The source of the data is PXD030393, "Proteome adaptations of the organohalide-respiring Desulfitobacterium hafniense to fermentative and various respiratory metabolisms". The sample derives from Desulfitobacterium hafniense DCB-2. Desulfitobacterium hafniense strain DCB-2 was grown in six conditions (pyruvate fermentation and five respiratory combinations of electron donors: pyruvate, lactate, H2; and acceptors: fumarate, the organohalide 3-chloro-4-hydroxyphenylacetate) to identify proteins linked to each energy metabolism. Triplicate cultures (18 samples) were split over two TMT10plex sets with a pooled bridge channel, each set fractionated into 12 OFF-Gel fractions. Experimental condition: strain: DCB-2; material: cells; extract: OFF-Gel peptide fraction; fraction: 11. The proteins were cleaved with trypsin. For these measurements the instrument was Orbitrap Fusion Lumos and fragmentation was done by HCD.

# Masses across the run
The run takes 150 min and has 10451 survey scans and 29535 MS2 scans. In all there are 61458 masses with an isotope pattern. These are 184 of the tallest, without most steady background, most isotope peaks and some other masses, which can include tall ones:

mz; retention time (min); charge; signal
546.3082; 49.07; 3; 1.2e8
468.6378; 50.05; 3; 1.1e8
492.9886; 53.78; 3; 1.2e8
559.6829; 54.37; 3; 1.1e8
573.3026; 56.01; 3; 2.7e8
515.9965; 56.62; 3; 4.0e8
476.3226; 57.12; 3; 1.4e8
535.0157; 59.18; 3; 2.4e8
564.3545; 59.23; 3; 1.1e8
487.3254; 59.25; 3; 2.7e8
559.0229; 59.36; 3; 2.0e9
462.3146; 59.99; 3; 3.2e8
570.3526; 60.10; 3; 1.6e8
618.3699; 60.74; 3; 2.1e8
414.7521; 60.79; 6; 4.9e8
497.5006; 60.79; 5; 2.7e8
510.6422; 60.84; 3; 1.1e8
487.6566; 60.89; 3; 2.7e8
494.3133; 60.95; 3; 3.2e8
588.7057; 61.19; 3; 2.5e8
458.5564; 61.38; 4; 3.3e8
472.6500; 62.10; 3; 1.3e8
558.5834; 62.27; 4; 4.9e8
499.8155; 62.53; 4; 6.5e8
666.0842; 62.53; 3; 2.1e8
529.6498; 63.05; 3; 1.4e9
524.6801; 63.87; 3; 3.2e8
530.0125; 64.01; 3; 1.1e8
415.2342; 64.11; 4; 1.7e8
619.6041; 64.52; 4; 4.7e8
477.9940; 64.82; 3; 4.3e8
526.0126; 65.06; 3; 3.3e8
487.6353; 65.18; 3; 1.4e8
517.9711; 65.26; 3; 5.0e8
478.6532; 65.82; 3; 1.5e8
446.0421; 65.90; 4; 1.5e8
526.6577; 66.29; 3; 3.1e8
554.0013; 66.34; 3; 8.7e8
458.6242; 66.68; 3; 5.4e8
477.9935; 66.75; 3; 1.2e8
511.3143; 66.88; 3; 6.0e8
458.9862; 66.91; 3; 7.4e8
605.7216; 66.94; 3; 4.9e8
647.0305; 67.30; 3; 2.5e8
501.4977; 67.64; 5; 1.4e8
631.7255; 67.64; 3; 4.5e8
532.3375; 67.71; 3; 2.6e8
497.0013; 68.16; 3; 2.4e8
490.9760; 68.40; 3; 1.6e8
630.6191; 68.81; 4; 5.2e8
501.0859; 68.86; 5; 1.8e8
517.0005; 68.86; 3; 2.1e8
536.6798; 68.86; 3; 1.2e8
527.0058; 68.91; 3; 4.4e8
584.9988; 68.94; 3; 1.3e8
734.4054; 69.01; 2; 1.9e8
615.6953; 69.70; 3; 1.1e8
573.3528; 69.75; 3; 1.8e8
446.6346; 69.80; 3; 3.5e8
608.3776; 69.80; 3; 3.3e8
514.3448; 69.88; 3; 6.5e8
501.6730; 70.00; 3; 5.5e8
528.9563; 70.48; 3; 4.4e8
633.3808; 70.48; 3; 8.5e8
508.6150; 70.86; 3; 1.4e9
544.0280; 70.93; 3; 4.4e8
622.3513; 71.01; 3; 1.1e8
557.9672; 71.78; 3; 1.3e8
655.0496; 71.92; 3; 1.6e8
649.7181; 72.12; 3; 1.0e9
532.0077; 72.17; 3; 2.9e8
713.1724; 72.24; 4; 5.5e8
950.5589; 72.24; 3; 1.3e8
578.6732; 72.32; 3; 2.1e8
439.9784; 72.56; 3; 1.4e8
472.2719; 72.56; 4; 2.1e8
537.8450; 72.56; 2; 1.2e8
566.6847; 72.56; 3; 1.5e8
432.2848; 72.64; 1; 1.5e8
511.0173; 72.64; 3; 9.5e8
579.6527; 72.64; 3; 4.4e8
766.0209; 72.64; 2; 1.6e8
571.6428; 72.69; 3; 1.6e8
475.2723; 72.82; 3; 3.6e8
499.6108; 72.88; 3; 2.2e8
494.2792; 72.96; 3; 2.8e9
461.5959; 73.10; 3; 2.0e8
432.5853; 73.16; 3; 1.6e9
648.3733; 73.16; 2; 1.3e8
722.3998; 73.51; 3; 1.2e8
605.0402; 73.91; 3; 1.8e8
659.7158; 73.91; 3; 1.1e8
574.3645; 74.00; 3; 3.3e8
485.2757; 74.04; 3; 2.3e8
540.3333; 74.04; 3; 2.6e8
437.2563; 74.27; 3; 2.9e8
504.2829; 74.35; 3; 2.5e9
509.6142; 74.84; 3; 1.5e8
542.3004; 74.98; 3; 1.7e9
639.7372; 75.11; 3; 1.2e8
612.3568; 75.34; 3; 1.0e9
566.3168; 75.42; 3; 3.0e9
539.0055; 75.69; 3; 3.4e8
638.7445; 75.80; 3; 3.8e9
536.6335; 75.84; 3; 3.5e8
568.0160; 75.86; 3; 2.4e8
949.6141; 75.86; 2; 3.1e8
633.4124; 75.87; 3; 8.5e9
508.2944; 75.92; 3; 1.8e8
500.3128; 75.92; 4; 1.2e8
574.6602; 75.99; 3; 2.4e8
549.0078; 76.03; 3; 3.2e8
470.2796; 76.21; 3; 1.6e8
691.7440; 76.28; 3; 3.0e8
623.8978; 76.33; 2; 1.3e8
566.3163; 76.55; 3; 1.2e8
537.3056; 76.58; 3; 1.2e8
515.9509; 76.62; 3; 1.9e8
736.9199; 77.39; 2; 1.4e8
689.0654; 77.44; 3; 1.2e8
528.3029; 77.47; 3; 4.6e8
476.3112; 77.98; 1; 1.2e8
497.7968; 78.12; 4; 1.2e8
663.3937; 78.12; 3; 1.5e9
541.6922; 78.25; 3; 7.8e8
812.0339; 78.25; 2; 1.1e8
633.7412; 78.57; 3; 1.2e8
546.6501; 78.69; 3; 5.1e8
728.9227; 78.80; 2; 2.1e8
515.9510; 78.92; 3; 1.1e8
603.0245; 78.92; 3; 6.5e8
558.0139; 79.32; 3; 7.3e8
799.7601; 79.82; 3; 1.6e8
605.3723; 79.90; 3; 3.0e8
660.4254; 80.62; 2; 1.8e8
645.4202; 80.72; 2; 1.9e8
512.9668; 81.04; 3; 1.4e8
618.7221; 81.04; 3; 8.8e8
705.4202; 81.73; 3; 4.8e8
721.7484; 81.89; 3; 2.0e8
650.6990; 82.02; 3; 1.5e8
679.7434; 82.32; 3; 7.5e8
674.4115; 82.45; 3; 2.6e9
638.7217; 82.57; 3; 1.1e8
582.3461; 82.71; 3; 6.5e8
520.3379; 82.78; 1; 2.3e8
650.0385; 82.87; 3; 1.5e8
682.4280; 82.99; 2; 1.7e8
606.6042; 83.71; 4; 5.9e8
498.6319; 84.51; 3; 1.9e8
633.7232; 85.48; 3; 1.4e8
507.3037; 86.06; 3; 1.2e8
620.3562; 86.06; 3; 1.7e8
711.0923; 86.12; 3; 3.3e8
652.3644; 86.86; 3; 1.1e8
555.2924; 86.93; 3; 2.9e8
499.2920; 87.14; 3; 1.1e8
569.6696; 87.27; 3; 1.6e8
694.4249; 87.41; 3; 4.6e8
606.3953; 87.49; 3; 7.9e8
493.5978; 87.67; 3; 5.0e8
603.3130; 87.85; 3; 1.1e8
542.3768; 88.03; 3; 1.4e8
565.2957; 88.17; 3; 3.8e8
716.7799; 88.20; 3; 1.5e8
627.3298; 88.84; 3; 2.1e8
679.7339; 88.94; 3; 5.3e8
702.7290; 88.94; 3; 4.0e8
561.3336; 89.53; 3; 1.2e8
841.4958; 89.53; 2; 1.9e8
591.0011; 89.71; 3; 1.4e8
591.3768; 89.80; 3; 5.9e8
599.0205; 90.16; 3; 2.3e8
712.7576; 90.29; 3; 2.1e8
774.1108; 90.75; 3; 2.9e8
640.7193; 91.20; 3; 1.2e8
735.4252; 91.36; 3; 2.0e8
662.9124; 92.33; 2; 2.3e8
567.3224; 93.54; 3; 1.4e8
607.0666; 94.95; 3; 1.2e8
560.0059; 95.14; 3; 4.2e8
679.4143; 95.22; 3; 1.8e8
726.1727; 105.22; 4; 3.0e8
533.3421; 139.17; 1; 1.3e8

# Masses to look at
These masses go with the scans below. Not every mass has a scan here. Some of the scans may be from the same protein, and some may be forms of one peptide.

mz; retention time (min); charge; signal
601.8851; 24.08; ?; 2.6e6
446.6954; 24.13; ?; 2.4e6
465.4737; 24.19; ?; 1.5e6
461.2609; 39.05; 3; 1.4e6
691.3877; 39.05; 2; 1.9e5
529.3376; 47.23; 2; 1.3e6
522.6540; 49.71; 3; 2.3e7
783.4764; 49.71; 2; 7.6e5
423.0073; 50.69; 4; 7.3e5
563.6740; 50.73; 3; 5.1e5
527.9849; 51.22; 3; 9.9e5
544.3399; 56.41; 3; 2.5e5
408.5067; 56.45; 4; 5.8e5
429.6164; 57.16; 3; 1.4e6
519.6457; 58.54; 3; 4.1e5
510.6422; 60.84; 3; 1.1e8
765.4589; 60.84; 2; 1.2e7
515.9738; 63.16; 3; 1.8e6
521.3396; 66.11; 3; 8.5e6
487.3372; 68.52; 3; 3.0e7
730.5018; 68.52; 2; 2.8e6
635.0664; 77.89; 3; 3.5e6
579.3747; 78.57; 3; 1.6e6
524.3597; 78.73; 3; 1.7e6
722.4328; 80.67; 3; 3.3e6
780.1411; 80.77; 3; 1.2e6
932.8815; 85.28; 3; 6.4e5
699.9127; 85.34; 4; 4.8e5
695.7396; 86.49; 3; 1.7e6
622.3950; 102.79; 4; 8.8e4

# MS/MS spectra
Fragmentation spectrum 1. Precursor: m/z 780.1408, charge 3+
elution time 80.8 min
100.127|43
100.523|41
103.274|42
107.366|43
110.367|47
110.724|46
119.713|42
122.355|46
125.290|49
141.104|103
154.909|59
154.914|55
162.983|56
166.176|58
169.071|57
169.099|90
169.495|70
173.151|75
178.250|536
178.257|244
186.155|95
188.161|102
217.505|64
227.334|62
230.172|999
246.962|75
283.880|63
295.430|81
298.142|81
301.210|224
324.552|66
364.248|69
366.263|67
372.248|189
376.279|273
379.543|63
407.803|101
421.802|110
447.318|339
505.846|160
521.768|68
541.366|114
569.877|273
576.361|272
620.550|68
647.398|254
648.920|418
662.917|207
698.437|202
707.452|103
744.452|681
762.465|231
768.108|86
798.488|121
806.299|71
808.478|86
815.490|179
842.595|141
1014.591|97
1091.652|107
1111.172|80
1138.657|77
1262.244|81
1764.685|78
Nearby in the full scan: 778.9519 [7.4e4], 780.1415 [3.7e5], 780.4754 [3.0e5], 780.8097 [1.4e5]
Annotated peaks:
y1 +K(tmt)	376.279
y2 +A	447.318
y3 +E	576.361
y4 +A	647.398
y5 +P	744.452
y6 +A	815.490
y8 +AQ	1014.591
b1 +(tmt)-A	301.210
b2 +A	372.248
b4 +IK(tmt)	842.595
b4++	421.802
b6++ +PA	505.846
b7++ +A	541.366
b8++ +G	569.877
b9++ +W	662.917
b10++ +A	698.437
b11++ +Q	762.465
int PA-CO	141.104
int PA	169.099
int PAE	298.142
cleaved tag	230.172
Top hit: (tmt)-AAIK(tmt)PAAGWAQAPAEAK(tmt)
Chance of being right: 99%
Source protein: Type I phosphodiesterase/nucleotide pyrophosphatase (Dhaf_0617, B8FV37)

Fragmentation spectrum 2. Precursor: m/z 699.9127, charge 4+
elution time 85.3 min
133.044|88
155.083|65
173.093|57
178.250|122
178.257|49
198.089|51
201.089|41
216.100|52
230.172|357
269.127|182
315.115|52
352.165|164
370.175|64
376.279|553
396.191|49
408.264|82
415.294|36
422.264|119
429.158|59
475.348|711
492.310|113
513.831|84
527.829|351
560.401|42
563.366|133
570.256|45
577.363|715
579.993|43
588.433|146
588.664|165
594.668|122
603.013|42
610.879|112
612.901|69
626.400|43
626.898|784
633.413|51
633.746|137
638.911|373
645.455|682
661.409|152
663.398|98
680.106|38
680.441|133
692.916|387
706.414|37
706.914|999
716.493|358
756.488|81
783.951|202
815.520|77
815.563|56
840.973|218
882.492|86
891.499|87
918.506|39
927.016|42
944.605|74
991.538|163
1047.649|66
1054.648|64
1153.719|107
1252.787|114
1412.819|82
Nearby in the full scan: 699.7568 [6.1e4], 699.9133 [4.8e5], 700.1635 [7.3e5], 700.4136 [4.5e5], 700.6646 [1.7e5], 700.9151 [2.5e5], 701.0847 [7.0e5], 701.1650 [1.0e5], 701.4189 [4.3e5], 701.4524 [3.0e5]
Annotated peaks:
y1 +K(tmt)	376.279
y2 +V	475.348
y3 +I	588.433
y4 +G	645.455
y5 +A	716.493
y6 +V	815.563
y7 +E	944.605
b4	815.520
b4++	408.264
b6++ +PA	492.310
b7 +A	1054.648
b7++	527.829
b8 +V	1153.719
b8++	577.363
b9 +V	1252.787
b9++	626.898
b10 +C(cam)	1412.819
b10++	706.914
b12++ +PG	783.951
b13++ +N	840.973
b14++ +T	891.499
b15++ +A	927.016
b16++ +E	991.538
b14-H2O++	882.492
b15-NH3++	918.506
int PG	155.083
int TA	173.093
int NT-H2O	198.089
int AE	201.089
int NT	216.100
int PGN	269.127
int C(cam)PG	315.115
int PGNT	370.175
int C(cam)PGN	429.158
int PGNTAE	570.256
C(cam) immonium	133.044
cleaved tag	230.172
Top hit: (tmt)-GNGK(tmt)PAAVVC(cam)PGNTAEVAGIVK(tmt)
Chance of being right: 99%
Source protein: D-lactate dehydrogenase (cytochrome) (Dhaf_0707, B8FVY5)

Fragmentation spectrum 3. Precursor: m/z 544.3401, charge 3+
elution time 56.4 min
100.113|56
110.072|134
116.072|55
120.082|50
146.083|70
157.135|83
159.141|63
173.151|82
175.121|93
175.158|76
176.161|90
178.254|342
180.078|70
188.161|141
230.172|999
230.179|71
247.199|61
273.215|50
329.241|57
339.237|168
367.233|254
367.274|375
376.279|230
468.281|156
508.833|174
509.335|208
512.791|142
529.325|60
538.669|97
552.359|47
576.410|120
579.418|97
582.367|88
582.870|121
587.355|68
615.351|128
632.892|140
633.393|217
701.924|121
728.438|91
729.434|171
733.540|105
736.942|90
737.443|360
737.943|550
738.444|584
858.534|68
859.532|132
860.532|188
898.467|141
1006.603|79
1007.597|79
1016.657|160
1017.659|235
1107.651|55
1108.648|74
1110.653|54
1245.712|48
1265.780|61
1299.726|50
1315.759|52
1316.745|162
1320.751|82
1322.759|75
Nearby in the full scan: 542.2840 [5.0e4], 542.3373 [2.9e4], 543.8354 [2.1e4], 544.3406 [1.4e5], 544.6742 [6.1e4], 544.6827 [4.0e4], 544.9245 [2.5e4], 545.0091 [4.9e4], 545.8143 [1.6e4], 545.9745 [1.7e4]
Annotated peaks:
y1 +K(tmt)	376.279
y2 +K(tmt)	733.540
y2++	367.274
y5 +PAD	1016.657
y5++	508.833
y6++ +F	582.367
y7++ +T	632.892
b1 +(tmt)-H	367.233
b2 +T	468.281
b3 +F	615.351
b6 +PAD	898.467
a1	339.237
a3	587.355
parent-NH3+++	538.669
H immonium	110.072
F immonium	120.082
cleaved tag	230.172
y5++ isotope	509.335
y6++ isotope	582.870
y7++ isotope	633.393
Top hit: (tmt)-HTFPADK(tmt)K(tmt)
Chance of being right: 95%
Source protein: Arylsulfotransferase (Dhaf_3734, B8FRJ0)

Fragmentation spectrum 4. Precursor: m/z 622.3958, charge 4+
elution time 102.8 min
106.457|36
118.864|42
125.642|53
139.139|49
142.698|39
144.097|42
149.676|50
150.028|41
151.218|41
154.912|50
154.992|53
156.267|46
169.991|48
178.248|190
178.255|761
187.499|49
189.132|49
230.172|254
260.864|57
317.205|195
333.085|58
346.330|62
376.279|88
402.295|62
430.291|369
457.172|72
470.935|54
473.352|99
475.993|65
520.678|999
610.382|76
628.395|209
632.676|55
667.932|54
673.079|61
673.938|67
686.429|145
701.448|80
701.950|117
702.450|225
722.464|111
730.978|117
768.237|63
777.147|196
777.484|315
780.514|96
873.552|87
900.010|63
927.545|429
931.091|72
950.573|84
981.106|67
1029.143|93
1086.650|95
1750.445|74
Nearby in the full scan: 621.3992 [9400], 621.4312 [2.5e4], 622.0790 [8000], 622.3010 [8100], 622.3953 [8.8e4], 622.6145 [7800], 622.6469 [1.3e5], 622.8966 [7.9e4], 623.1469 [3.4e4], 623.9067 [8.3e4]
Annotated peaks:
y1 +K(tmt)	376.279
y4++ +VIK(tmt)	473.352
y8++	730.978
y9++ +V	780.514
y9+++	520.678
y11++ +AD	873.552
y14++ +PTI	1029.143
y14+++	686.429
b1 +(tmt)-S	317.205
b2 +L	430.291
b4 +PT	628.395
b7 +IAD	927.545
y7-NH3++	673.938
y8-NH3++	722.464
b4-H2O	610.382
a2	402.295
cleaved tag	230.172
Top hit: (tmt)-SLPTIADVPFRDVIK(tmt)K(tmt)
Chance of being right: 99%
Source protein: 4Fe-4S ferredoxin-type domain-containing protein (Dhaf_3083, B8G045)

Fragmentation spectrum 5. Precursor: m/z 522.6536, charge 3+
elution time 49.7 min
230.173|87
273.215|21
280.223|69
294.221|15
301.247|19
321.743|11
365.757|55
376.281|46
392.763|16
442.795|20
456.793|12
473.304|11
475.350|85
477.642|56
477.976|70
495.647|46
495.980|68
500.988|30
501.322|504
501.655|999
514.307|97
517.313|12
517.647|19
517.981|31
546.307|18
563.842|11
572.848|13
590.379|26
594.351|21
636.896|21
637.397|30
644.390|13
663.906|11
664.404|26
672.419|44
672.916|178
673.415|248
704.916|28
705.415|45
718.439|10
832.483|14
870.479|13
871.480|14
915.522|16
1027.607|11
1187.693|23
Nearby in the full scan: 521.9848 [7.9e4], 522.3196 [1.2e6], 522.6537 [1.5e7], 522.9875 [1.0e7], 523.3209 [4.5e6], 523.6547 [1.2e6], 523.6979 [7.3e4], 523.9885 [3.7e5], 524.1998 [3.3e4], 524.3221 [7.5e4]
Annotated peaks:
y1 +K(tmt)	376.281
y2 +V	475.350
y3 +D	590.379
y4 +Q	718.439
y5 +N	832.483
b1++ +(tmt)-K(tmt)	294.221
b5++	546.307
y6-CH4SO	915.522
b5-CH4SO	1027.607
parent-CH4SO+++	501.322
cleaved tag	230.173
Top hit: (tmt)-K(tmt)M(ox)NQDVK(tmt)
Chance of being right: 90%
Source protein: 4Fe-4S ferredoxin-type domain-containing protein (Dhaf_3083, B8G045)

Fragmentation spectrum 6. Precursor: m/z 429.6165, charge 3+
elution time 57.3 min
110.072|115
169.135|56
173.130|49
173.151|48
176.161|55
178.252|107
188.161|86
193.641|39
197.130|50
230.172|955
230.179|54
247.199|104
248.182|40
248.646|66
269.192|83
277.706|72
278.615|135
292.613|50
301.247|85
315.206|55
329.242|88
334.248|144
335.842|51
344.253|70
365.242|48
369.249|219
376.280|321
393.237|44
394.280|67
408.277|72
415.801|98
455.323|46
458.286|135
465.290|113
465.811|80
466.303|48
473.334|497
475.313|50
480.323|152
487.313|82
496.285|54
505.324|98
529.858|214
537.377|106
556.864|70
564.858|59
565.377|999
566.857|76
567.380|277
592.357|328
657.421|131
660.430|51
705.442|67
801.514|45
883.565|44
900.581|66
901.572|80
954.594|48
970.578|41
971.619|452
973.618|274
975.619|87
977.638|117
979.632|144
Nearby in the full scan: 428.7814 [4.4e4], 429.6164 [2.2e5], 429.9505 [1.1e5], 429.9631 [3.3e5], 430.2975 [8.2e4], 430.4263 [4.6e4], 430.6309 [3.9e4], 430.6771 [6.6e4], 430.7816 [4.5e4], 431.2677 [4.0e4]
Annotated peaks:
y1 +K(tmt)	376.280
y2 +E	505.324
y3 +S	592.357
y4 +I	705.442
y6 +PV	901.572
b1++ +(tmt)-R	193.641
y2-H2O	487.313
b2-NH3	466.303
b3-NH3	565.377
cleaved tag	230.172
Top hit: (tmt)-RPVISEK(tmt)
Chance of being right: 98%
Source protein: Large ribosomal subunit protein uL23 (rplW, B8G1W8)

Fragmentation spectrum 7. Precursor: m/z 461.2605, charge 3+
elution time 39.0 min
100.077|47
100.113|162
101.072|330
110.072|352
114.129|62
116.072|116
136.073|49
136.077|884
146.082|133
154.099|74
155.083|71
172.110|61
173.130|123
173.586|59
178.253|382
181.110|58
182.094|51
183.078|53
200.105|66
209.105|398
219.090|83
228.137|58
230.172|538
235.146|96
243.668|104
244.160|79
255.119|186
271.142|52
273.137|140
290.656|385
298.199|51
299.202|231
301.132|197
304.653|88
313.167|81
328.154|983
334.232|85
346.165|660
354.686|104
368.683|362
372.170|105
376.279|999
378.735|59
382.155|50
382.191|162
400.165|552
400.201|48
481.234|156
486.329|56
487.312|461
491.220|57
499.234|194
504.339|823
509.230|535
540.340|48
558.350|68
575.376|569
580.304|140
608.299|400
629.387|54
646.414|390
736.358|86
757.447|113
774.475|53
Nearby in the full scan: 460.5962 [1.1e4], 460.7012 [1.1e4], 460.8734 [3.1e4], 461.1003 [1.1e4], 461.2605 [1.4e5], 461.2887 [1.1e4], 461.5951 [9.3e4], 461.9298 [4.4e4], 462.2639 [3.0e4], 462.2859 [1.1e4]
Annotated peaks:
y1 +K(tmt)	376.279
y2 +Q	504.339
y3 +A	575.376
y4 +A	646.414
y5 +Q	774.475
b2 +HA	209.105
b3 +H	346.165
b3++	173.586
b4 +Y	509.230
b4++	255.119
b5 +V	608.299
b5++	304.653
b6 +Q	736.358
b6++	368.683
y2-H2O	486.329
y2-NH3	487.312
y2-NH3++	244.160
y3-NH3	558.350
y4-NH3	629.387
y5-NH3	757.447
b3-H2O	328.154
b4-H2O	491.220
a2	181.110
a4	481.234
a5	580.304
int QA-CO	172.110
int QA	200.105
int VQ	228.137
int QAA	271.142
int HY-CO	273.137
int HY	301.132
int AHY	372.170
int HYV	400.201
Q immonium	101.072
H immonium	110.072
Y immonium	136.077
cleaved tag	230.172
Top hit: HAHYVQAAQK(tmt)
Chance of being right: 99%
Source protein: Binding-protein-dependent transport systems inner membrane component (Dhaf_1273, B8G212)

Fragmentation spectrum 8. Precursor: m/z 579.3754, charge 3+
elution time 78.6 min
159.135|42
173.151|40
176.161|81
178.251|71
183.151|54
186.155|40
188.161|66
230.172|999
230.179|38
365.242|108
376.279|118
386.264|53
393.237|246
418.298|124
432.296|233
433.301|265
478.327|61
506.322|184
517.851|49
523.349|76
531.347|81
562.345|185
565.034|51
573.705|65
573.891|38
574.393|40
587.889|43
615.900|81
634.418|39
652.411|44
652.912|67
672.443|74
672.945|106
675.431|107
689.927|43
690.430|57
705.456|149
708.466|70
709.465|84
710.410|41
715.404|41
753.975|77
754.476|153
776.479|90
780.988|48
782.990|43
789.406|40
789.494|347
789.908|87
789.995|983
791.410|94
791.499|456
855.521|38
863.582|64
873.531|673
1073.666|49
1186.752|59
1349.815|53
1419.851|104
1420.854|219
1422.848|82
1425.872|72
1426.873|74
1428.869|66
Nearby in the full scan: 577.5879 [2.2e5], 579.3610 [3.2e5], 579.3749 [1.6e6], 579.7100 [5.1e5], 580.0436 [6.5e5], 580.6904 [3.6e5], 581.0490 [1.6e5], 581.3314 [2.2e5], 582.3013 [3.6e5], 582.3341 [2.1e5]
Annotated peaks:
y1 +K(tmt)	376.279
y2 +G	433.301
y3 +E	562.345
y4 +L	675.431
y5 +T	776.479
y6 +P	873.531
y7++ +K(tmt)	615.900
y8++ +L	672.443
b1 +(tmt)-Y	393.237
b2 +L	506.322
b3 +K(tmt)	863.582
b3++	432.296
b5++ +PT	531.347
b6++ +L	587.889
b7++ +E	652.411
y6-H2O	855.521
a1	365.242
a2	478.327
cleaved tag	230.172
b7++ isotope	652.912
y8++ isotope	672.945
Top hit: (tmt)-YLK(tmt)PTLEGK(tmt)
Chance of being right: 99%
Source protein: Acyl-CoA dehydrogenase domain protein (Dhaf_3456, B8FQ13)

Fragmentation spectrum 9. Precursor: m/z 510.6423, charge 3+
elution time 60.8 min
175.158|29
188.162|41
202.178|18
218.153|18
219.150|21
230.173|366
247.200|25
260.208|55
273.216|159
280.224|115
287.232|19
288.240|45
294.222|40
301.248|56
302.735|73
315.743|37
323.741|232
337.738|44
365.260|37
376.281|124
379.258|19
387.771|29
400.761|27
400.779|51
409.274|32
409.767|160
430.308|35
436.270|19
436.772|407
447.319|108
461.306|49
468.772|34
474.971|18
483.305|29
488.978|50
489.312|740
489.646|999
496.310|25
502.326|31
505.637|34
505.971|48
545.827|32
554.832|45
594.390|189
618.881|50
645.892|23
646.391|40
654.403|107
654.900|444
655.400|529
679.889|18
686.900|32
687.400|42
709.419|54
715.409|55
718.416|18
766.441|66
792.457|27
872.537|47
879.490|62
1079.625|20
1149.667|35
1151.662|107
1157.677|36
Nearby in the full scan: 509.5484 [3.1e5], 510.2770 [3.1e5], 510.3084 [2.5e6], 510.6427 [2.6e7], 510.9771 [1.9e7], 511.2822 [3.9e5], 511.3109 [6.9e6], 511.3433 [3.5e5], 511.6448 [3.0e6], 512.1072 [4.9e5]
Annotated peaks:
y1 +K(tmt)	376.281
y2 +A	447.319
y3 +F	594.390
y4 +D	709.419
b1++ +(tmt)-K(tmt)	294.222
b2++ +S	337.738
b4++ +M(ox)D	468.772
y5-CH4SO	792.457
y6-CH4SO	879.490
b4-CH4SO	872.537
parent-CH4SO+++	489.312
cleaved tag	230.173
parent-CH4SO+++ isotope	489.646
Top hit: (tmt)-K(tmt)SM(ox)DFAK(tmt)
Chance of being right: 90%
Source protein: 4Fe-4S ferredoxin-type domain-containing protein (Dhaf_3083, B8G045)

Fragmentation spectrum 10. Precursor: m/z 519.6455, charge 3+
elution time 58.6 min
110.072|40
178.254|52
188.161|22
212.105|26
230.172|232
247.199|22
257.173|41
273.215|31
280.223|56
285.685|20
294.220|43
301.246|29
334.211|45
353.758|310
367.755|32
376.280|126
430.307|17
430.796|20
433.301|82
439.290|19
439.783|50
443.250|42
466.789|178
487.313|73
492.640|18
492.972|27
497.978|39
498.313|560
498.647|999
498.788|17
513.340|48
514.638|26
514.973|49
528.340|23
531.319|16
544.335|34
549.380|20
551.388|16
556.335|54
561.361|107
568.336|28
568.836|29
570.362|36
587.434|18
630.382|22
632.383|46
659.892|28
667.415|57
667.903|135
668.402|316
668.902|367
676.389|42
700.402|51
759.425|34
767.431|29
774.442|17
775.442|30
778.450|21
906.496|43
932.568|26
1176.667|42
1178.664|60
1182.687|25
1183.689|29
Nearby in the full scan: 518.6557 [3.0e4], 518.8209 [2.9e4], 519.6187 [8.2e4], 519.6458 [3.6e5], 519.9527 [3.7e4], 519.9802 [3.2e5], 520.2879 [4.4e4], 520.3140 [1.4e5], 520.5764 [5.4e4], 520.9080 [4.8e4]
Annotated peaks:
y1 +K(tmt)	376.280
y2 +G	433.301
y3 +Q	561.361
y4 +D	676.389
b1 +(tmt)-K(tmt)	587.434
b1++	294.220
b2++ +F	367.755
b4++ +M(ox)D	498.788
y3-NH3	544.335
y5-CH4SO	759.425
y6-CH4SO	906.496
b4-CH4SO	932.568
parent-CH4SO+++	498.313
cleaved tag	230.172
parent-CH4SO+++ isotope	498.647
Top hit: (tmt)-K(tmt)FM(ox)DQGK(tmt)
Chance of being right: 90%
Source protein: Type I phosphodiesterase/nucleotide pyrophosphatase (Dhaf_0617, B8FV37)

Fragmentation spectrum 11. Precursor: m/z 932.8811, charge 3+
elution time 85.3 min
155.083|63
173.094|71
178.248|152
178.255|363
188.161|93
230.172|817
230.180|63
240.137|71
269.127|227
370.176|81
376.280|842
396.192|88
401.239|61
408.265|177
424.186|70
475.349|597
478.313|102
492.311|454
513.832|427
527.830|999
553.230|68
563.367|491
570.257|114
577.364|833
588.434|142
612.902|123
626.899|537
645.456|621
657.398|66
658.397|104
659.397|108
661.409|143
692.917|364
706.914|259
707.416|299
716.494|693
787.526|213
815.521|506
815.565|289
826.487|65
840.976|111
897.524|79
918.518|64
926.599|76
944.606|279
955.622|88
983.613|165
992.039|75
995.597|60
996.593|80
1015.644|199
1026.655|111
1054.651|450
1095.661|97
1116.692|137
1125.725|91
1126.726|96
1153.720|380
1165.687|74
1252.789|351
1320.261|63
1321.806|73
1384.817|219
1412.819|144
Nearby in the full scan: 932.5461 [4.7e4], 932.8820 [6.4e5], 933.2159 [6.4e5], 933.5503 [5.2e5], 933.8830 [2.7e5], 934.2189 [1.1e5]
The same neutral mass as scan 2, in a different charge state and at about the same time. The peaks in common include that scan's b13++, y1, y2, y3, y4, y5, y6 and y7.
Annotated peaks:
y1 +K(tmt)	376.280
y2 +V	475.349
y3 +I	588.434
y4 +G	645.456
y5 +A	716.494
y6 +V	815.565
y7 +E	944.606
y8 +A	1015.644
y9 +T	1116.692
y12 +PGN	1384.817
y12++	692.917
b2 +(tmt)-GN	401.239
b4 +GK(tmt)	815.521
b4++	408.265
b6 +PA	983.613
b6++	492.311
b7 +A	1054.651
b7++	527.830
b8 +V	1153.720
b8++	577.364
b9 +V	1252.789
b9++	626.899
b10 +C(cam)	1412.819
b10++	706.914
b13++ +PGN	840.976
y7-H2O	926.599
a4	787.526
a6	955.622
a7	1026.655
a8	1125.725
int PG	155.083
int TA	173.094
int PAA	240.137
int PGN	269.127
int PGNT	370.176
int PGNTAE	570.257
cleaved tag	230.172
b10++ isotope	707.416
a8 isotope	1126.726
Top hit: (tmt)-GNGK(tmt)PAAVVC(cam)PGNTAEVAGIVK(tmt)
Chance of being right: 99%
Source protein: D-lactate dehydrogenase (cytochrome) (Dhaf_0707, B8FVY5)

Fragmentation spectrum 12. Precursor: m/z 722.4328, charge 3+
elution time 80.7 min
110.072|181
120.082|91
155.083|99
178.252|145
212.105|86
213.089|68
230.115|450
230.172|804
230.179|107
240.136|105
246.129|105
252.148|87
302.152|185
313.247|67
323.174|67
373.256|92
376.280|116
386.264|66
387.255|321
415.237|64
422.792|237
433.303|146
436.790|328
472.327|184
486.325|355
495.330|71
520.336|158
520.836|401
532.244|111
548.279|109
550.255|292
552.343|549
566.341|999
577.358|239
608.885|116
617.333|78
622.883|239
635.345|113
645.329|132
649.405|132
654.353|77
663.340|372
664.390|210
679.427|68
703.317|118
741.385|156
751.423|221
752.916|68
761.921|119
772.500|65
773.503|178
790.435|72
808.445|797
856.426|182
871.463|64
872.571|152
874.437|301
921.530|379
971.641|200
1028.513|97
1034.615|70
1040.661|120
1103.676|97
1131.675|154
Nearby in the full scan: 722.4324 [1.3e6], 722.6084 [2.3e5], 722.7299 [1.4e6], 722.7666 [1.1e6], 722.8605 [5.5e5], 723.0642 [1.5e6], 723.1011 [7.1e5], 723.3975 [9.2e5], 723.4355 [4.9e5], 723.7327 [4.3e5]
Annotated peaks:
y1 +K(tmt)	376.280
y2 +G	433.303
y3 +S	520.336
y4 +G	577.358
y5 +S	664.390
y6 +S	751.423
y7 +G	808.445
y8 +I	921.530
y9 +I	1034.615
b3 +(tmt)-K(tmt)GE	773.503
b3++	387.255
b4 +V	872.571
b4++	436.790
b5 +V	971.641
b5++	486.325
b6 +C(cam)	1131.675
b6++	566.341
b7++ +I	622.883
b8++ +I	679.427
y7-H2O	790.435
a6	1103.676
cleaved tag	230.172
Top hit: (tmt)-K(tmt)GEVVC(cam)IIGSSGSGK(tmt)
Chance of being right: 99%
Source protein: ABC transporter related (Dhaf_2298, B8FT95)

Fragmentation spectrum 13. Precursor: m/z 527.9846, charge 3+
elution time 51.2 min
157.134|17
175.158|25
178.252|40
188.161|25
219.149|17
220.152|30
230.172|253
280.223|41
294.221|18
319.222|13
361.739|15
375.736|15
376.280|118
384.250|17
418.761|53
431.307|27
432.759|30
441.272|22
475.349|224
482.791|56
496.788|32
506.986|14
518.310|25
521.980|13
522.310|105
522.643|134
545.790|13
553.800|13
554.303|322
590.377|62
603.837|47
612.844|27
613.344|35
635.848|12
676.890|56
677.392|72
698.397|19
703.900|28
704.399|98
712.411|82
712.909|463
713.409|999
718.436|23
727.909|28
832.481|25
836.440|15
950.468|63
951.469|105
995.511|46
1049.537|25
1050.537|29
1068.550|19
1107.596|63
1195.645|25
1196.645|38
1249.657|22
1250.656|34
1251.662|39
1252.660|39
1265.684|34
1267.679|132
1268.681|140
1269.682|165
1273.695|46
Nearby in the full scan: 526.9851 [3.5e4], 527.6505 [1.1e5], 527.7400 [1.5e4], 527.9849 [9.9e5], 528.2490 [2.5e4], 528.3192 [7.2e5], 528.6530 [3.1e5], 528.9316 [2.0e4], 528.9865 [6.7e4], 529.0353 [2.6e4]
Against scan 5, the neutral mass is about 15.99 Da heavier. The peaks in common include that scan's b1++, y1, y2, y3, y4 and y5. Shifted by that mass, divided by the ion's charge: that scan's b5++ to 554.303.
Annotated peaks:
y1 +K(tmt)	376.280
y2 +V	475.349
y3 +D	590.377
y4 +Q	718.436
y5 +N	832.481
y6 +M(diox)	995.511
b1++ +(tmt)-K(tmt)	294.221
b2++ +M(diox)	375.736
b3++ +N	432.759
b4++ +Q	496.788
b5 +D	1107.596
b5++	554.303
b6++ +V	603.837
b5-NH3++	545.790
parent-H2O+++	521.980
parent-NH3+++	522.310
cleaved tag	230.172
parent-NH3+++ isotope	522.643
Top hit: (tmt)-K(tmt)M(diox)NQDVK(tmt)
Chance of being right: 90%
Source protein: 4Fe-4S ferredoxin-type domain-containing protein (Dhaf_3083, B8G045)

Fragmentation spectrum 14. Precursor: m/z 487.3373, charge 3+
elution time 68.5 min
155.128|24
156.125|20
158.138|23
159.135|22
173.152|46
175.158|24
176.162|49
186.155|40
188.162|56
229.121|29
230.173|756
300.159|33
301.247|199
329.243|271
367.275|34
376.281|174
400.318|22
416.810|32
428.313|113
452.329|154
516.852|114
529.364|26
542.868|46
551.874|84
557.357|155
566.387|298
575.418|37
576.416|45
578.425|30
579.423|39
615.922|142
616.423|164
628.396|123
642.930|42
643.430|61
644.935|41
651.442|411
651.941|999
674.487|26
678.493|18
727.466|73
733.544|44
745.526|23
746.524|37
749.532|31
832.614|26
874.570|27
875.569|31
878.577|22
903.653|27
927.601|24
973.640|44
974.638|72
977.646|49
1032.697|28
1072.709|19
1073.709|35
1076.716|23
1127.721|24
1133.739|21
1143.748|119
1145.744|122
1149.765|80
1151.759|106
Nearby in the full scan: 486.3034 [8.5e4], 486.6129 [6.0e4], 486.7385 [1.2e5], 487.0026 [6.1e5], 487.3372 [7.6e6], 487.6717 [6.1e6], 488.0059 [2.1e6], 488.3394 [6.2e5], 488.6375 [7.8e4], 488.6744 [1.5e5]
Annotated peaks:
y1 +K(tmt)	376.281
y2 +K(tmt)	733.544
y2++	367.275
y3 +V	832.614
y3++	416.810
y4 +A	903.653
y4++	452.329
y5 +E	1032.697
y5++	516.852
y6++ +V	566.387
b1 +(tmt)-V	329.243
b2 +V	428.313
b3 +E	557.357
b4 +A	628.396
b5 +V	727.466
b6++ +K(tmt)	542.868
a1	301.247
a2	400.318
a3	529.364
int VEA	300.159
cleaved tag	230.173
Top hit: (tmt)-VVEAVK(tmt)K(tmt)
Chance of being right: 99%
Source protein: Stage 0 sporulation protein A homolog (Dhaf_4140, B8FTQ6)

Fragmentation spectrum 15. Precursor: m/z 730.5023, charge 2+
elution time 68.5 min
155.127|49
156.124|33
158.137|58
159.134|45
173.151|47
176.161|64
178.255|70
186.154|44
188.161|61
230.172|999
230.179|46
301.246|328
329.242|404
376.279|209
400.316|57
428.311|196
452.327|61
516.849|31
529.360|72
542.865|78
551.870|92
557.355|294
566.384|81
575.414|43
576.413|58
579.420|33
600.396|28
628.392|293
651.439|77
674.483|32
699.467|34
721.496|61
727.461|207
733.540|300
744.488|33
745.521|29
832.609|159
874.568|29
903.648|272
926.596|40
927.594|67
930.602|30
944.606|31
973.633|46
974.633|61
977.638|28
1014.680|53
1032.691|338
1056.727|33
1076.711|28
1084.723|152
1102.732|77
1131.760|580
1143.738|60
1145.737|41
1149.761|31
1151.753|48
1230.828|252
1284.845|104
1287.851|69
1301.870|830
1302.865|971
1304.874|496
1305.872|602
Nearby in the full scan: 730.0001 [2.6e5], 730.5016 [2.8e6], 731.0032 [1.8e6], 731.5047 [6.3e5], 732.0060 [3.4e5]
Same neutral mass as scan 14, at another charge and at about the same time. The peaks in common include scan 14's y1, y2, y3, y4, y4++, y5, y5++ and y6++.
Annotated peaks:
y1 +K(tmt)	376.279
y2 +K(tmt)	733.540
y3 +V	832.609
y4 +A	903.648
y4++	452.327
y5 +E	1032.691
y5++	516.849
y6 +V	1131.760
y6++	566.384
b1 +(tmt)-V	329.242
b2 +V	428.311
b3 +E	557.355
b4 +A	628.392
b5 +V	727.461
b6 +K(tmt)	1084.723
b6++	542.865
y5-H2O	1014.680
a1	301.246
a2	400.316
a3	529.360
a4	600.396
a5	699.467
a6	1056.727
parent-H2O++	721.496
cleaved tag	230.172
Top hit: (tmt)-VVEAVK(tmt)K(tmt)
Chance of being right: 99%
Source protein: Stage 0 sporulation protein A homolog (Dhaf_4140, B8FTQ6)

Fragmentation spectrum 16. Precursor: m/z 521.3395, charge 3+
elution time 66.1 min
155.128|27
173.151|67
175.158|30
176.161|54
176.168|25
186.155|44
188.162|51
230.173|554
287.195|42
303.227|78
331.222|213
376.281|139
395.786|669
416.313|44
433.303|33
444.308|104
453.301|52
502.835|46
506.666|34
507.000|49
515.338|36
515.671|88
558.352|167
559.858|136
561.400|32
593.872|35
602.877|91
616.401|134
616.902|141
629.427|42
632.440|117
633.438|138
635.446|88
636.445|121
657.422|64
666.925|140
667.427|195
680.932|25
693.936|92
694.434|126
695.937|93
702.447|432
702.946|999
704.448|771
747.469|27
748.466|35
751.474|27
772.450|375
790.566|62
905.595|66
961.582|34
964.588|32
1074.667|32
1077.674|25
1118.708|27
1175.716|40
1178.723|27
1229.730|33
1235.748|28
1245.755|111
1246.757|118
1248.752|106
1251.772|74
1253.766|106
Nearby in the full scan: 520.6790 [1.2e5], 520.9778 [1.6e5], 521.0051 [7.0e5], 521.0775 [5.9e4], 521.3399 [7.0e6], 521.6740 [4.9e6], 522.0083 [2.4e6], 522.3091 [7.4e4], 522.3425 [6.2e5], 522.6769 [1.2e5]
Annotated peaks:
y1 +K(tmt)	376.281
y3 +GK(tmt)	790.566
y3++	395.786
y4 +D	905.595
y4++	453.301
y5++ +V	502.835
y6 +N	1118.708
y6++	559.858
y7++ +I	616.401
b1 +(tmt)-T	331.222
b2 +I	444.308
b3 +N	558.352
b4 +V	657.422
b5 +D	772.450
b7++ +GK(tmt)	593.872
a1	303.227
a2	416.313
a4	629.427
parent-H2O+++	515.338
parent-NH3+++	515.671
cleaved tag	230.173
y7++ isotope	616.902
Top hit: (tmt)-TINVDGK(tmt)K(tmt)
Chance of being right: 99%
Source protein: Large ribosomal subunit protein uL23 (rplW, B8G1W8)

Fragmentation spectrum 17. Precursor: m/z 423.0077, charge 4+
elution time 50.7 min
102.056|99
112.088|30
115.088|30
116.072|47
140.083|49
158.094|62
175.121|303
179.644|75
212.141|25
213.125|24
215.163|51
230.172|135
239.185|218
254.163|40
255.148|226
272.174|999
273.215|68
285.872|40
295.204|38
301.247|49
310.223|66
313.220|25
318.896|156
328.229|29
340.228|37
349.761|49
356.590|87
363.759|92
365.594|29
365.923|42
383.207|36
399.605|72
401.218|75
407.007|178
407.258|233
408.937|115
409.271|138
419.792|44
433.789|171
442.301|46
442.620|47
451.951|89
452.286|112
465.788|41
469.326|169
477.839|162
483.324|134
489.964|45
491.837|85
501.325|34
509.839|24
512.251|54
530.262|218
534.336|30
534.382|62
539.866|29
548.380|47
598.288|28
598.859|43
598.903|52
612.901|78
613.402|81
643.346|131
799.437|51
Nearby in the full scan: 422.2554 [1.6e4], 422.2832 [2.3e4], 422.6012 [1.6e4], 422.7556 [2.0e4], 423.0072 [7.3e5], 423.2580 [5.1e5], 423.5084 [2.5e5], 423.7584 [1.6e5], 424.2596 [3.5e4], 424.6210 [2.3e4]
Annotated peaks:
y1 +R	175.121
y2 +P	272.174
y3 +E	401.218
y4 +E	530.262
y5 +I	643.346
y7 +GV	799.437
y1-NH3	158.094
y2-H2O	254.163
y2-NH3	255.148
y3-H2O	383.207
y4-H2O	512.251
b2-NH3++	363.759
b4-NH3++	465.788
parent-CH4SO++++	407.007
E immonium	102.056
R-NH3 immonium	112.088
cleaved tag	230.172
parent-CH4SO++++ isotope	407.258
Top hit: (tmt)-RK(tmt)M(ox)GVIEEPR
Chance of being right: 99%
Source protein: 4Fe-4S ferredoxin-type domain-containing protein (Dhaf_3083, B8G045)

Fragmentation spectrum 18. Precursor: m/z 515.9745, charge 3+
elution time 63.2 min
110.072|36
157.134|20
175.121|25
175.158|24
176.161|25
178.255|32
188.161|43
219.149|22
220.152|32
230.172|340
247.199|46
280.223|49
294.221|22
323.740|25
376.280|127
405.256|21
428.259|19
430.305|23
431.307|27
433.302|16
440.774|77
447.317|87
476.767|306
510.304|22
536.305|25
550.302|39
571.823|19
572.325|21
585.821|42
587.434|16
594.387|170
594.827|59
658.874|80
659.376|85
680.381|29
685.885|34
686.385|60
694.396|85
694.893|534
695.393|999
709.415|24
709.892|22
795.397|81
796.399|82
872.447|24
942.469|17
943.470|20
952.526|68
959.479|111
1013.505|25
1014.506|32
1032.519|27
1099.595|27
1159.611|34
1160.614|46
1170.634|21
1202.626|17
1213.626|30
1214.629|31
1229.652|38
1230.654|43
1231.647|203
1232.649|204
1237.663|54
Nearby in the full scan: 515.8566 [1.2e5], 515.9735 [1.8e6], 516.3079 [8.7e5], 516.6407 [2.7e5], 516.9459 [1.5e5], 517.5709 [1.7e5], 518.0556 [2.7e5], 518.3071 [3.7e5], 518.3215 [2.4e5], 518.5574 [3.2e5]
Compared with scan 9, the neutral mass is about 16.00 Da heavier. The peaks in common include scan 9's b1++, y1, y2, y3 and y4. Moved by the same mass, divided by the ion's charge: scan 9's b4++ to 476.767.
Annotated peaks:
y1 +K(tmt)	376.280
y2 +A	447.317
y3 +F	594.387
y4 +D	709.415
y5 +M(diox)	872.447
y6 +S	959.479
b1 +(tmt)-K(tmt)	587.434
b1++	294.221
b4 +SM(diox)D	952.526
b4++	476.767
b5 +F	1099.595
b5++	550.302
b6 +A	1170.634
b6++	585.821
cleaved tag	230.172
Top hit: (tmt)-K(tmt)SM(diox)DFAK(tmt)
Chance of being right: 90%
Source protein: 4Fe-4S ferredoxin-type domain-containing protein (Dhaf_3083, B8G045)

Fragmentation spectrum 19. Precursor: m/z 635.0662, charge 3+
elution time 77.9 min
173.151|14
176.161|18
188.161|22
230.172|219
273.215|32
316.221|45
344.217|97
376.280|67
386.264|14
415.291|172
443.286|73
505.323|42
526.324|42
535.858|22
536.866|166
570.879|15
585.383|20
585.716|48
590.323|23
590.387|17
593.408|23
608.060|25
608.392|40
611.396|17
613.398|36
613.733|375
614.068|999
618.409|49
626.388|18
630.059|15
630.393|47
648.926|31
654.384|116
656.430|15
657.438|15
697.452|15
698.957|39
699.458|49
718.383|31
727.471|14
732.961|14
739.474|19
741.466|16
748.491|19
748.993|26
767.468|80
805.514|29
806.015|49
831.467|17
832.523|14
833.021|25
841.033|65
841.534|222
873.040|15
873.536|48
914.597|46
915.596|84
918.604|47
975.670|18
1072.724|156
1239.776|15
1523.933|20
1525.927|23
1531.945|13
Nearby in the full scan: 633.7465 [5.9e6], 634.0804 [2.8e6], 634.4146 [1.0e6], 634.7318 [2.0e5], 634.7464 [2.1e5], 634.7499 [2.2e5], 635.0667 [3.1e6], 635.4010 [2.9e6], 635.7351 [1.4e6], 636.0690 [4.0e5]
Annotated peaks:
y1 +K(tmt)	376.280
y2 +E	505.323
y3 +L	618.409
y4 +K(tmt)	975.670
y5 +P	1072.724
y5++	536.866
y6++ +I	593.408
y7++ +Q	657.438
b1 +(tmt)-N	344.217
b2 +V	443.286
b3 +M(ox)	590.323
b4 +Q	718.383
b5 +I	831.467
y7-NH3++	648.926
b3-CH4SO	526.324
b4-CH4SO	654.384
b5-CH4SO	767.468
a1	316.221
a2	415.291
parent-CH4SO+++	613.733
int PK(tmt)LE	697.452
cleaved tag	230.172
Top hit: (tmt)-NVM(ox)QIPK(tmt)LEK(tmt)
Chance of being right: 99%
Source protein: Large ribosomal subunit protein uL5 (rplE, B8G1X8)

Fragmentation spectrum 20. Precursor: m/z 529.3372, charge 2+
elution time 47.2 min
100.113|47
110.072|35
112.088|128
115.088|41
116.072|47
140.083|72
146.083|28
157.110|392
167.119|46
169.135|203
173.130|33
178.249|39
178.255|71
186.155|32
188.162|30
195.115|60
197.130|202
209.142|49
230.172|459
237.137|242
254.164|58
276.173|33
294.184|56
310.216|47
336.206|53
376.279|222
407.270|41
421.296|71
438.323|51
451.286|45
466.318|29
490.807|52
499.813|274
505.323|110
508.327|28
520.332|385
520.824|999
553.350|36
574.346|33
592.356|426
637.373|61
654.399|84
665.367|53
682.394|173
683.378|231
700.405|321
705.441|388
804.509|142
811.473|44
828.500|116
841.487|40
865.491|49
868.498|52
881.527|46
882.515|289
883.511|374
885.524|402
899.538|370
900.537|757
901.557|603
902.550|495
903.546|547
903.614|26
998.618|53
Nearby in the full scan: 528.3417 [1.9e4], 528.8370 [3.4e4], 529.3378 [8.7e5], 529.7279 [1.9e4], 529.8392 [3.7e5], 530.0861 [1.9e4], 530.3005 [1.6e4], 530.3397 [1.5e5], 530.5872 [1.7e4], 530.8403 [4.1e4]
Against scan 6, the neutral mass is about 229.17 Da lighter. The peaks in common include scan 6's y1, y2, y3, y4 and y6.
Annotated peaks:
y1 +K(tmt)	376.279
y2 +E	505.323
y3 +S	592.356
y4 +I	705.441
y5 +V	804.509
y6 +P	901.557
y6++	451.286
b2 +RP	254.164
b4 +VI	466.318
b5 +S	553.350
b6 +E	682.394
y3-H2O	574.346
b2-NH3	237.137
b3-NH3	336.206
b6-NH3	665.367
a4	438.323
a6	654.399
parent-H2O++	520.332
parent-NH3++	520.824
int PVI	310.216
R-NH3 immonium	112.088
cleaved tag	230.172
Top hit: RPVISEK(tmt)
Chance of being right: 99%
Source protein: Large ribosomal subunit protein uL23 (rplW, B8G1W8)

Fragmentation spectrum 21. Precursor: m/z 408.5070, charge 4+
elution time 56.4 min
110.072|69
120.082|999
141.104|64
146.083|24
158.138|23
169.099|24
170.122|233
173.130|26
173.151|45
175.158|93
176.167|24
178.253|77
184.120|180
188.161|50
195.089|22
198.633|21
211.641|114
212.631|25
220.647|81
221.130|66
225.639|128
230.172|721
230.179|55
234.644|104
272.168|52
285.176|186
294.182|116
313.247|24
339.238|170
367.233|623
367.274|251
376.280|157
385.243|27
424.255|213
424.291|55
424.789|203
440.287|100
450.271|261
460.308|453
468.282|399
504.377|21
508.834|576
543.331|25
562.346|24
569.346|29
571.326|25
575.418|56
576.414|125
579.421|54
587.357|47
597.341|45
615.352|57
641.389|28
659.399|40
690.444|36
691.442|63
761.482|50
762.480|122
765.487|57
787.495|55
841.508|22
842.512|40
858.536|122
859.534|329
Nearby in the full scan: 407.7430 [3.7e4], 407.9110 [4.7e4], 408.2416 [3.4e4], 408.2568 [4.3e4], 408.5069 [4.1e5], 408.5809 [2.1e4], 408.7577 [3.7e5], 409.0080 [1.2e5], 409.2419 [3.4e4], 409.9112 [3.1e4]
Same neutral mass as scan 3, in a different charge state and at about the same time. Recurring here: that scan's b1, b2, b3, y1, y2++ and y5++.
Annotated peaks:
y1 +K(tmt)	376.280
y2++ +K(tmt)	367.274
y3++ +D	424.789
y4++ +A	460.308
y5++ +P	508.834
b1 +(tmt)-H	367.233
b1++	184.120
b2 +T	468.282
b2++	234.644
b3 +F	615.352
b2-H2O	450.271
b2-H2O++	225.639
b3-H2O	597.341
a1	339.238
a2	440.287
a3	587.357
int PA-CO	141.104
int PA	169.099
int PADK(tmt)	641.389
H immonium	110.072
F immonium	120.082
cleaved tag	230.172
Top hit: (tmt)-HTFPADK(tmt)K(tmt)
Chance of being right: 99%
Source protein: Arylsulfotransferase (Dhaf_3734, B8FRJ0)

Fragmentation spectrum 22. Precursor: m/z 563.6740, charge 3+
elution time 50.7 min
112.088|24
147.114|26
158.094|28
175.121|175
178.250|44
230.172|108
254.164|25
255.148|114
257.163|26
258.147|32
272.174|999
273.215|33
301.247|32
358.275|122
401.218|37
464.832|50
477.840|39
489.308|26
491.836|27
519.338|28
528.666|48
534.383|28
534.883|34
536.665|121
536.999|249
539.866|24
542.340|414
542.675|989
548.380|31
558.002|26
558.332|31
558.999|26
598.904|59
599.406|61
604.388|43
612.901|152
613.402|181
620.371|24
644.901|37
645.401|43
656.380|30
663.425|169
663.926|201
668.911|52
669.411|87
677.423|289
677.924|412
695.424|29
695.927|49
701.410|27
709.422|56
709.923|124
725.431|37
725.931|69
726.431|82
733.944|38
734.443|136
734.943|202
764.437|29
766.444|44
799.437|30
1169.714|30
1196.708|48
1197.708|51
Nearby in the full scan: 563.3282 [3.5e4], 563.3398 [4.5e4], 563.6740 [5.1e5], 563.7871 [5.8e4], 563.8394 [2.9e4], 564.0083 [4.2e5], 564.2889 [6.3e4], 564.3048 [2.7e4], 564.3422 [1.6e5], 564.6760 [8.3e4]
The same neutral mass as scan 17, in a different charge state and at about the same time. The peaks in common include scan 17's y1, y2, y3 and y7.
Annotated peaks:
y1 +R	175.121
y2 +P	272.174
y3 +E	401.218
y7	799.437
b7++	644.901
b8++ +E	709.422
y1-NH3	158.094
y2-H2O	254.164
y2-NH3	255.148
parent-CH4SO+++	542.340
parent-NH3+++	558.002
R-NH3 immonium	112.088
cleaved tag	230.172
parent-NH3+++ isotope	558.332
b7++ isotope	645.401
Top hit: (tmt)-RK(tmt)M(ox)GVIEEPR
Chance of being right: 90%
Source protein: 4Fe-4S ferredoxin-type domain-containing protein (Dhaf_3083, B8G045)

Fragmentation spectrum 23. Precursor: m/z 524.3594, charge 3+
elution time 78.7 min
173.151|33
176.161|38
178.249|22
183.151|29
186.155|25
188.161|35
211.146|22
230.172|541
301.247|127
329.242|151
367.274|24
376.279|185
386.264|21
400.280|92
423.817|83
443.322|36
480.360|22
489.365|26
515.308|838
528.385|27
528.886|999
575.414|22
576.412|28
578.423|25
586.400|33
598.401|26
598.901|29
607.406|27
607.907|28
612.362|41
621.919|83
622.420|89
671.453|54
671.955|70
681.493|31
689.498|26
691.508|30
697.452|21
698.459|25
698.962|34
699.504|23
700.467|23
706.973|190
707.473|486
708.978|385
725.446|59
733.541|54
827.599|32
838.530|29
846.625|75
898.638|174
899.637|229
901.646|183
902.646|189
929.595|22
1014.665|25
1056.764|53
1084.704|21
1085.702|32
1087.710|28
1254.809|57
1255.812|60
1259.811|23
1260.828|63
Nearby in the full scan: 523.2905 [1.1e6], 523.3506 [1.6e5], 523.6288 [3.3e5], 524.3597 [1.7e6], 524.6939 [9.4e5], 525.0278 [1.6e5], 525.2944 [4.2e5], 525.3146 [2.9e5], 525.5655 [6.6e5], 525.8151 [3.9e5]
Annotated peaks:
y1 +K(tmt)	376.279
y2 +K(tmt)	733.541
y2++	367.274
y3 +L	846.625
y3++	423.817
y4++ +I	480.360
y5 +P	1056.764
y5++	528.886
y6++ +D	586.400
y7++ +A	621.919
b1 +(tmt)-V	329.242
b2 +A	400.280
b3 +D	515.308
b4 +P	612.362
b5 +I	725.446
b6 +L	838.530
b7++ +K(tmt)	598.401
a1	301.247
a5	697.452
int PI-CO	183.151
int PI	211.146
int PILK(tmt)	681.493
cleaved tag	230.172
b7++ isotope	598.901
y7++ isotope	622.420
Top hit: (tmt)-VADPILK(tmt)K(tmt)
Chance of being right: 99%
Source protein: Nitrate reductase gamma subunit (Dhaf_0248, B8G0P7)

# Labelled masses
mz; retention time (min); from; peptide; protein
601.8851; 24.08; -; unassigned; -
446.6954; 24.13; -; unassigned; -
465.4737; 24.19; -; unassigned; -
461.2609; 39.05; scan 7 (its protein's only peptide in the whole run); HAHYVQAAQK(tmt); Binding-protein-dependent transport systems inner membrane component (B8G212) (rests on one peptide)
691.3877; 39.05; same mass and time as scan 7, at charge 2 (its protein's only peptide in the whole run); HAHYVQAAQK(tmt); Binding-protein-dependent transport systems inner membrane component (B8G212) (rests on one peptide)
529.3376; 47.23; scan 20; RPVISEK(tmt); rplW
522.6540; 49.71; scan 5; (tmt)-K(tmt)M(ox)NQDVK(tmt); 4Fe-4S ferredoxin-type domain-containing protein (B8G045)
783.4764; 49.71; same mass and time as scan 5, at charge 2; (tmt)-K(tmt)M(ox)NQDVK(tmt); 4Fe-4S ferredoxin-type domain-containing protein (B8G045)
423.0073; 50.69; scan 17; (tmt)-RK(tmt)M(ox)GVIEEPR; 4Fe-4S ferredoxin-type domain-containing protein (B8G045)
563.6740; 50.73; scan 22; (tmt)-RK(tmt)M(ox)GVIEEPR; 4Fe-4S ferredoxin-type domain-containing protein (B8G045)
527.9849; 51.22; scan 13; (tmt)-K(tmt)M(diox)NQDVK(tmt); 4Fe-4S ferredoxin-type domain-containing protein (B8G045)
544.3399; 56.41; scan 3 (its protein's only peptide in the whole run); (tmt)-HTFPADK(tmt)K(tmt); Arylsulfotransferase (B8FRJ0) (rests on one peptide)
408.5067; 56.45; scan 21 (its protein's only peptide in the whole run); (tmt)-HTFPADK(tmt)K(tmt); Arylsulfotransferase (B8FRJ0) (rests on one peptide)
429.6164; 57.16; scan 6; (tmt)-RPVISEK(tmt); rplW
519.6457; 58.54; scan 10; (tmt)-K(tmt)FM(ox)DQGK(tmt); Type I phosphodiesterase/nucleotide pyrophosphatase (B8FV37)
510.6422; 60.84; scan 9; (tmt)-K(tmt)SM(ox)DFAK(tmt); 4Fe-4S ferredoxin-type domain-containing protein (B8G045)
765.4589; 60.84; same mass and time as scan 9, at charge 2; (tmt)-K(tmt)SM(ox)DFAK(tmt); 4Fe-4S ferredoxin-type domain-containing protein (B8G045)
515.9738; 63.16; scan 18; (tmt)-K(tmt)SM(diox)DFAK(tmt); 4Fe-4S ferredoxin-type domain-containing protein (B8G045)
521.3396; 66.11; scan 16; (tmt)-TINVDGK(tmt)K(tmt); rplW
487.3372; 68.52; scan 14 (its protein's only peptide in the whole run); (tmt)-VVEAVK(tmt)K(tmt); Stage 0 sporulation protein A homolog (B8FTQ6) (rests on one peptide)
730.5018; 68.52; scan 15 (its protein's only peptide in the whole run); (tmt)-VVEAVK(tmt)K(tmt); Stage 0 sporulation protein A homolog (B8FTQ6) (rests on one peptide)
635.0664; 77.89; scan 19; (tmt)-NVM(ox)QIPK(tmt)LEK(tmt); rplE
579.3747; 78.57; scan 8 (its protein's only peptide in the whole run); (tmt)-YLK(tmt)PTLEGK(tmt); Acyl-CoA dehydrogenase domain protein (B8FQ13) (rests on one peptide)
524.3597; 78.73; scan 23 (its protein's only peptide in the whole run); (tmt)-VADPILK(tmt)K(tmt); Nitrate reductase gamma subunit (B8G0P7) (rests on one peptide)
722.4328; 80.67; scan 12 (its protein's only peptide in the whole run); (tmt)-K(tmt)GEVVC(cam)IIGSSGSGK(tmt); ABC transporter related (B8FT95) (rests on one peptide)
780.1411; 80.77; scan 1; (tmt)-AAIK(tmt)PAAGWAQAPAEAK(tmt); Type I phosphodiesterase/nucleotide pyrophosphatase (B8FV37)
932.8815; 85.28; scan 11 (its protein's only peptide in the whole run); (tmt)-GNGK(tmt)PAAVVC(cam)PGNTAEVAGIVK(tmt); D-lactate dehydrogenase (cytochrome) (B8FVY5) (rests on one peptide)
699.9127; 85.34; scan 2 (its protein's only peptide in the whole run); (tmt)-GNGK(tmt)PAAVVC(cam)PGNTAEVAGIVK(tmt); D-lactate dehydrogenase (cytochrome) (B8FVY5) (rests on one peptide)
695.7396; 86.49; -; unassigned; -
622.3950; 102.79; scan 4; (tmt)-SLPTIADVPFRDVIK(tmt)K(tmt); 4Fe-4S ferredoxin-type domain-containing protein (B8G045)

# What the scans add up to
- Scans 1 and 10: 2 peptides of Type I phosphodiesterase/nucleotide pyrophosphatase (Dhaf_0617, B8FV37). These scans cover residues 25-31 and 241-257 of its 684 residues.
- Scans 4, 5, 9, 13, 17, 18 and 22: 4 peptides of 4Fe-4S ferredoxin-type domain-containing protein (Dhaf_3083, B8G045). These scans cover residues 447-468, 580-586 and 615-624 of its 717 residues.
- Scans 6, 16 and 20: 2 peptides of Large ribosomal subunit protein uL23 (rplW, B8G1W8). These scans cover residues 10-16 and 56-63 of its 95 residues.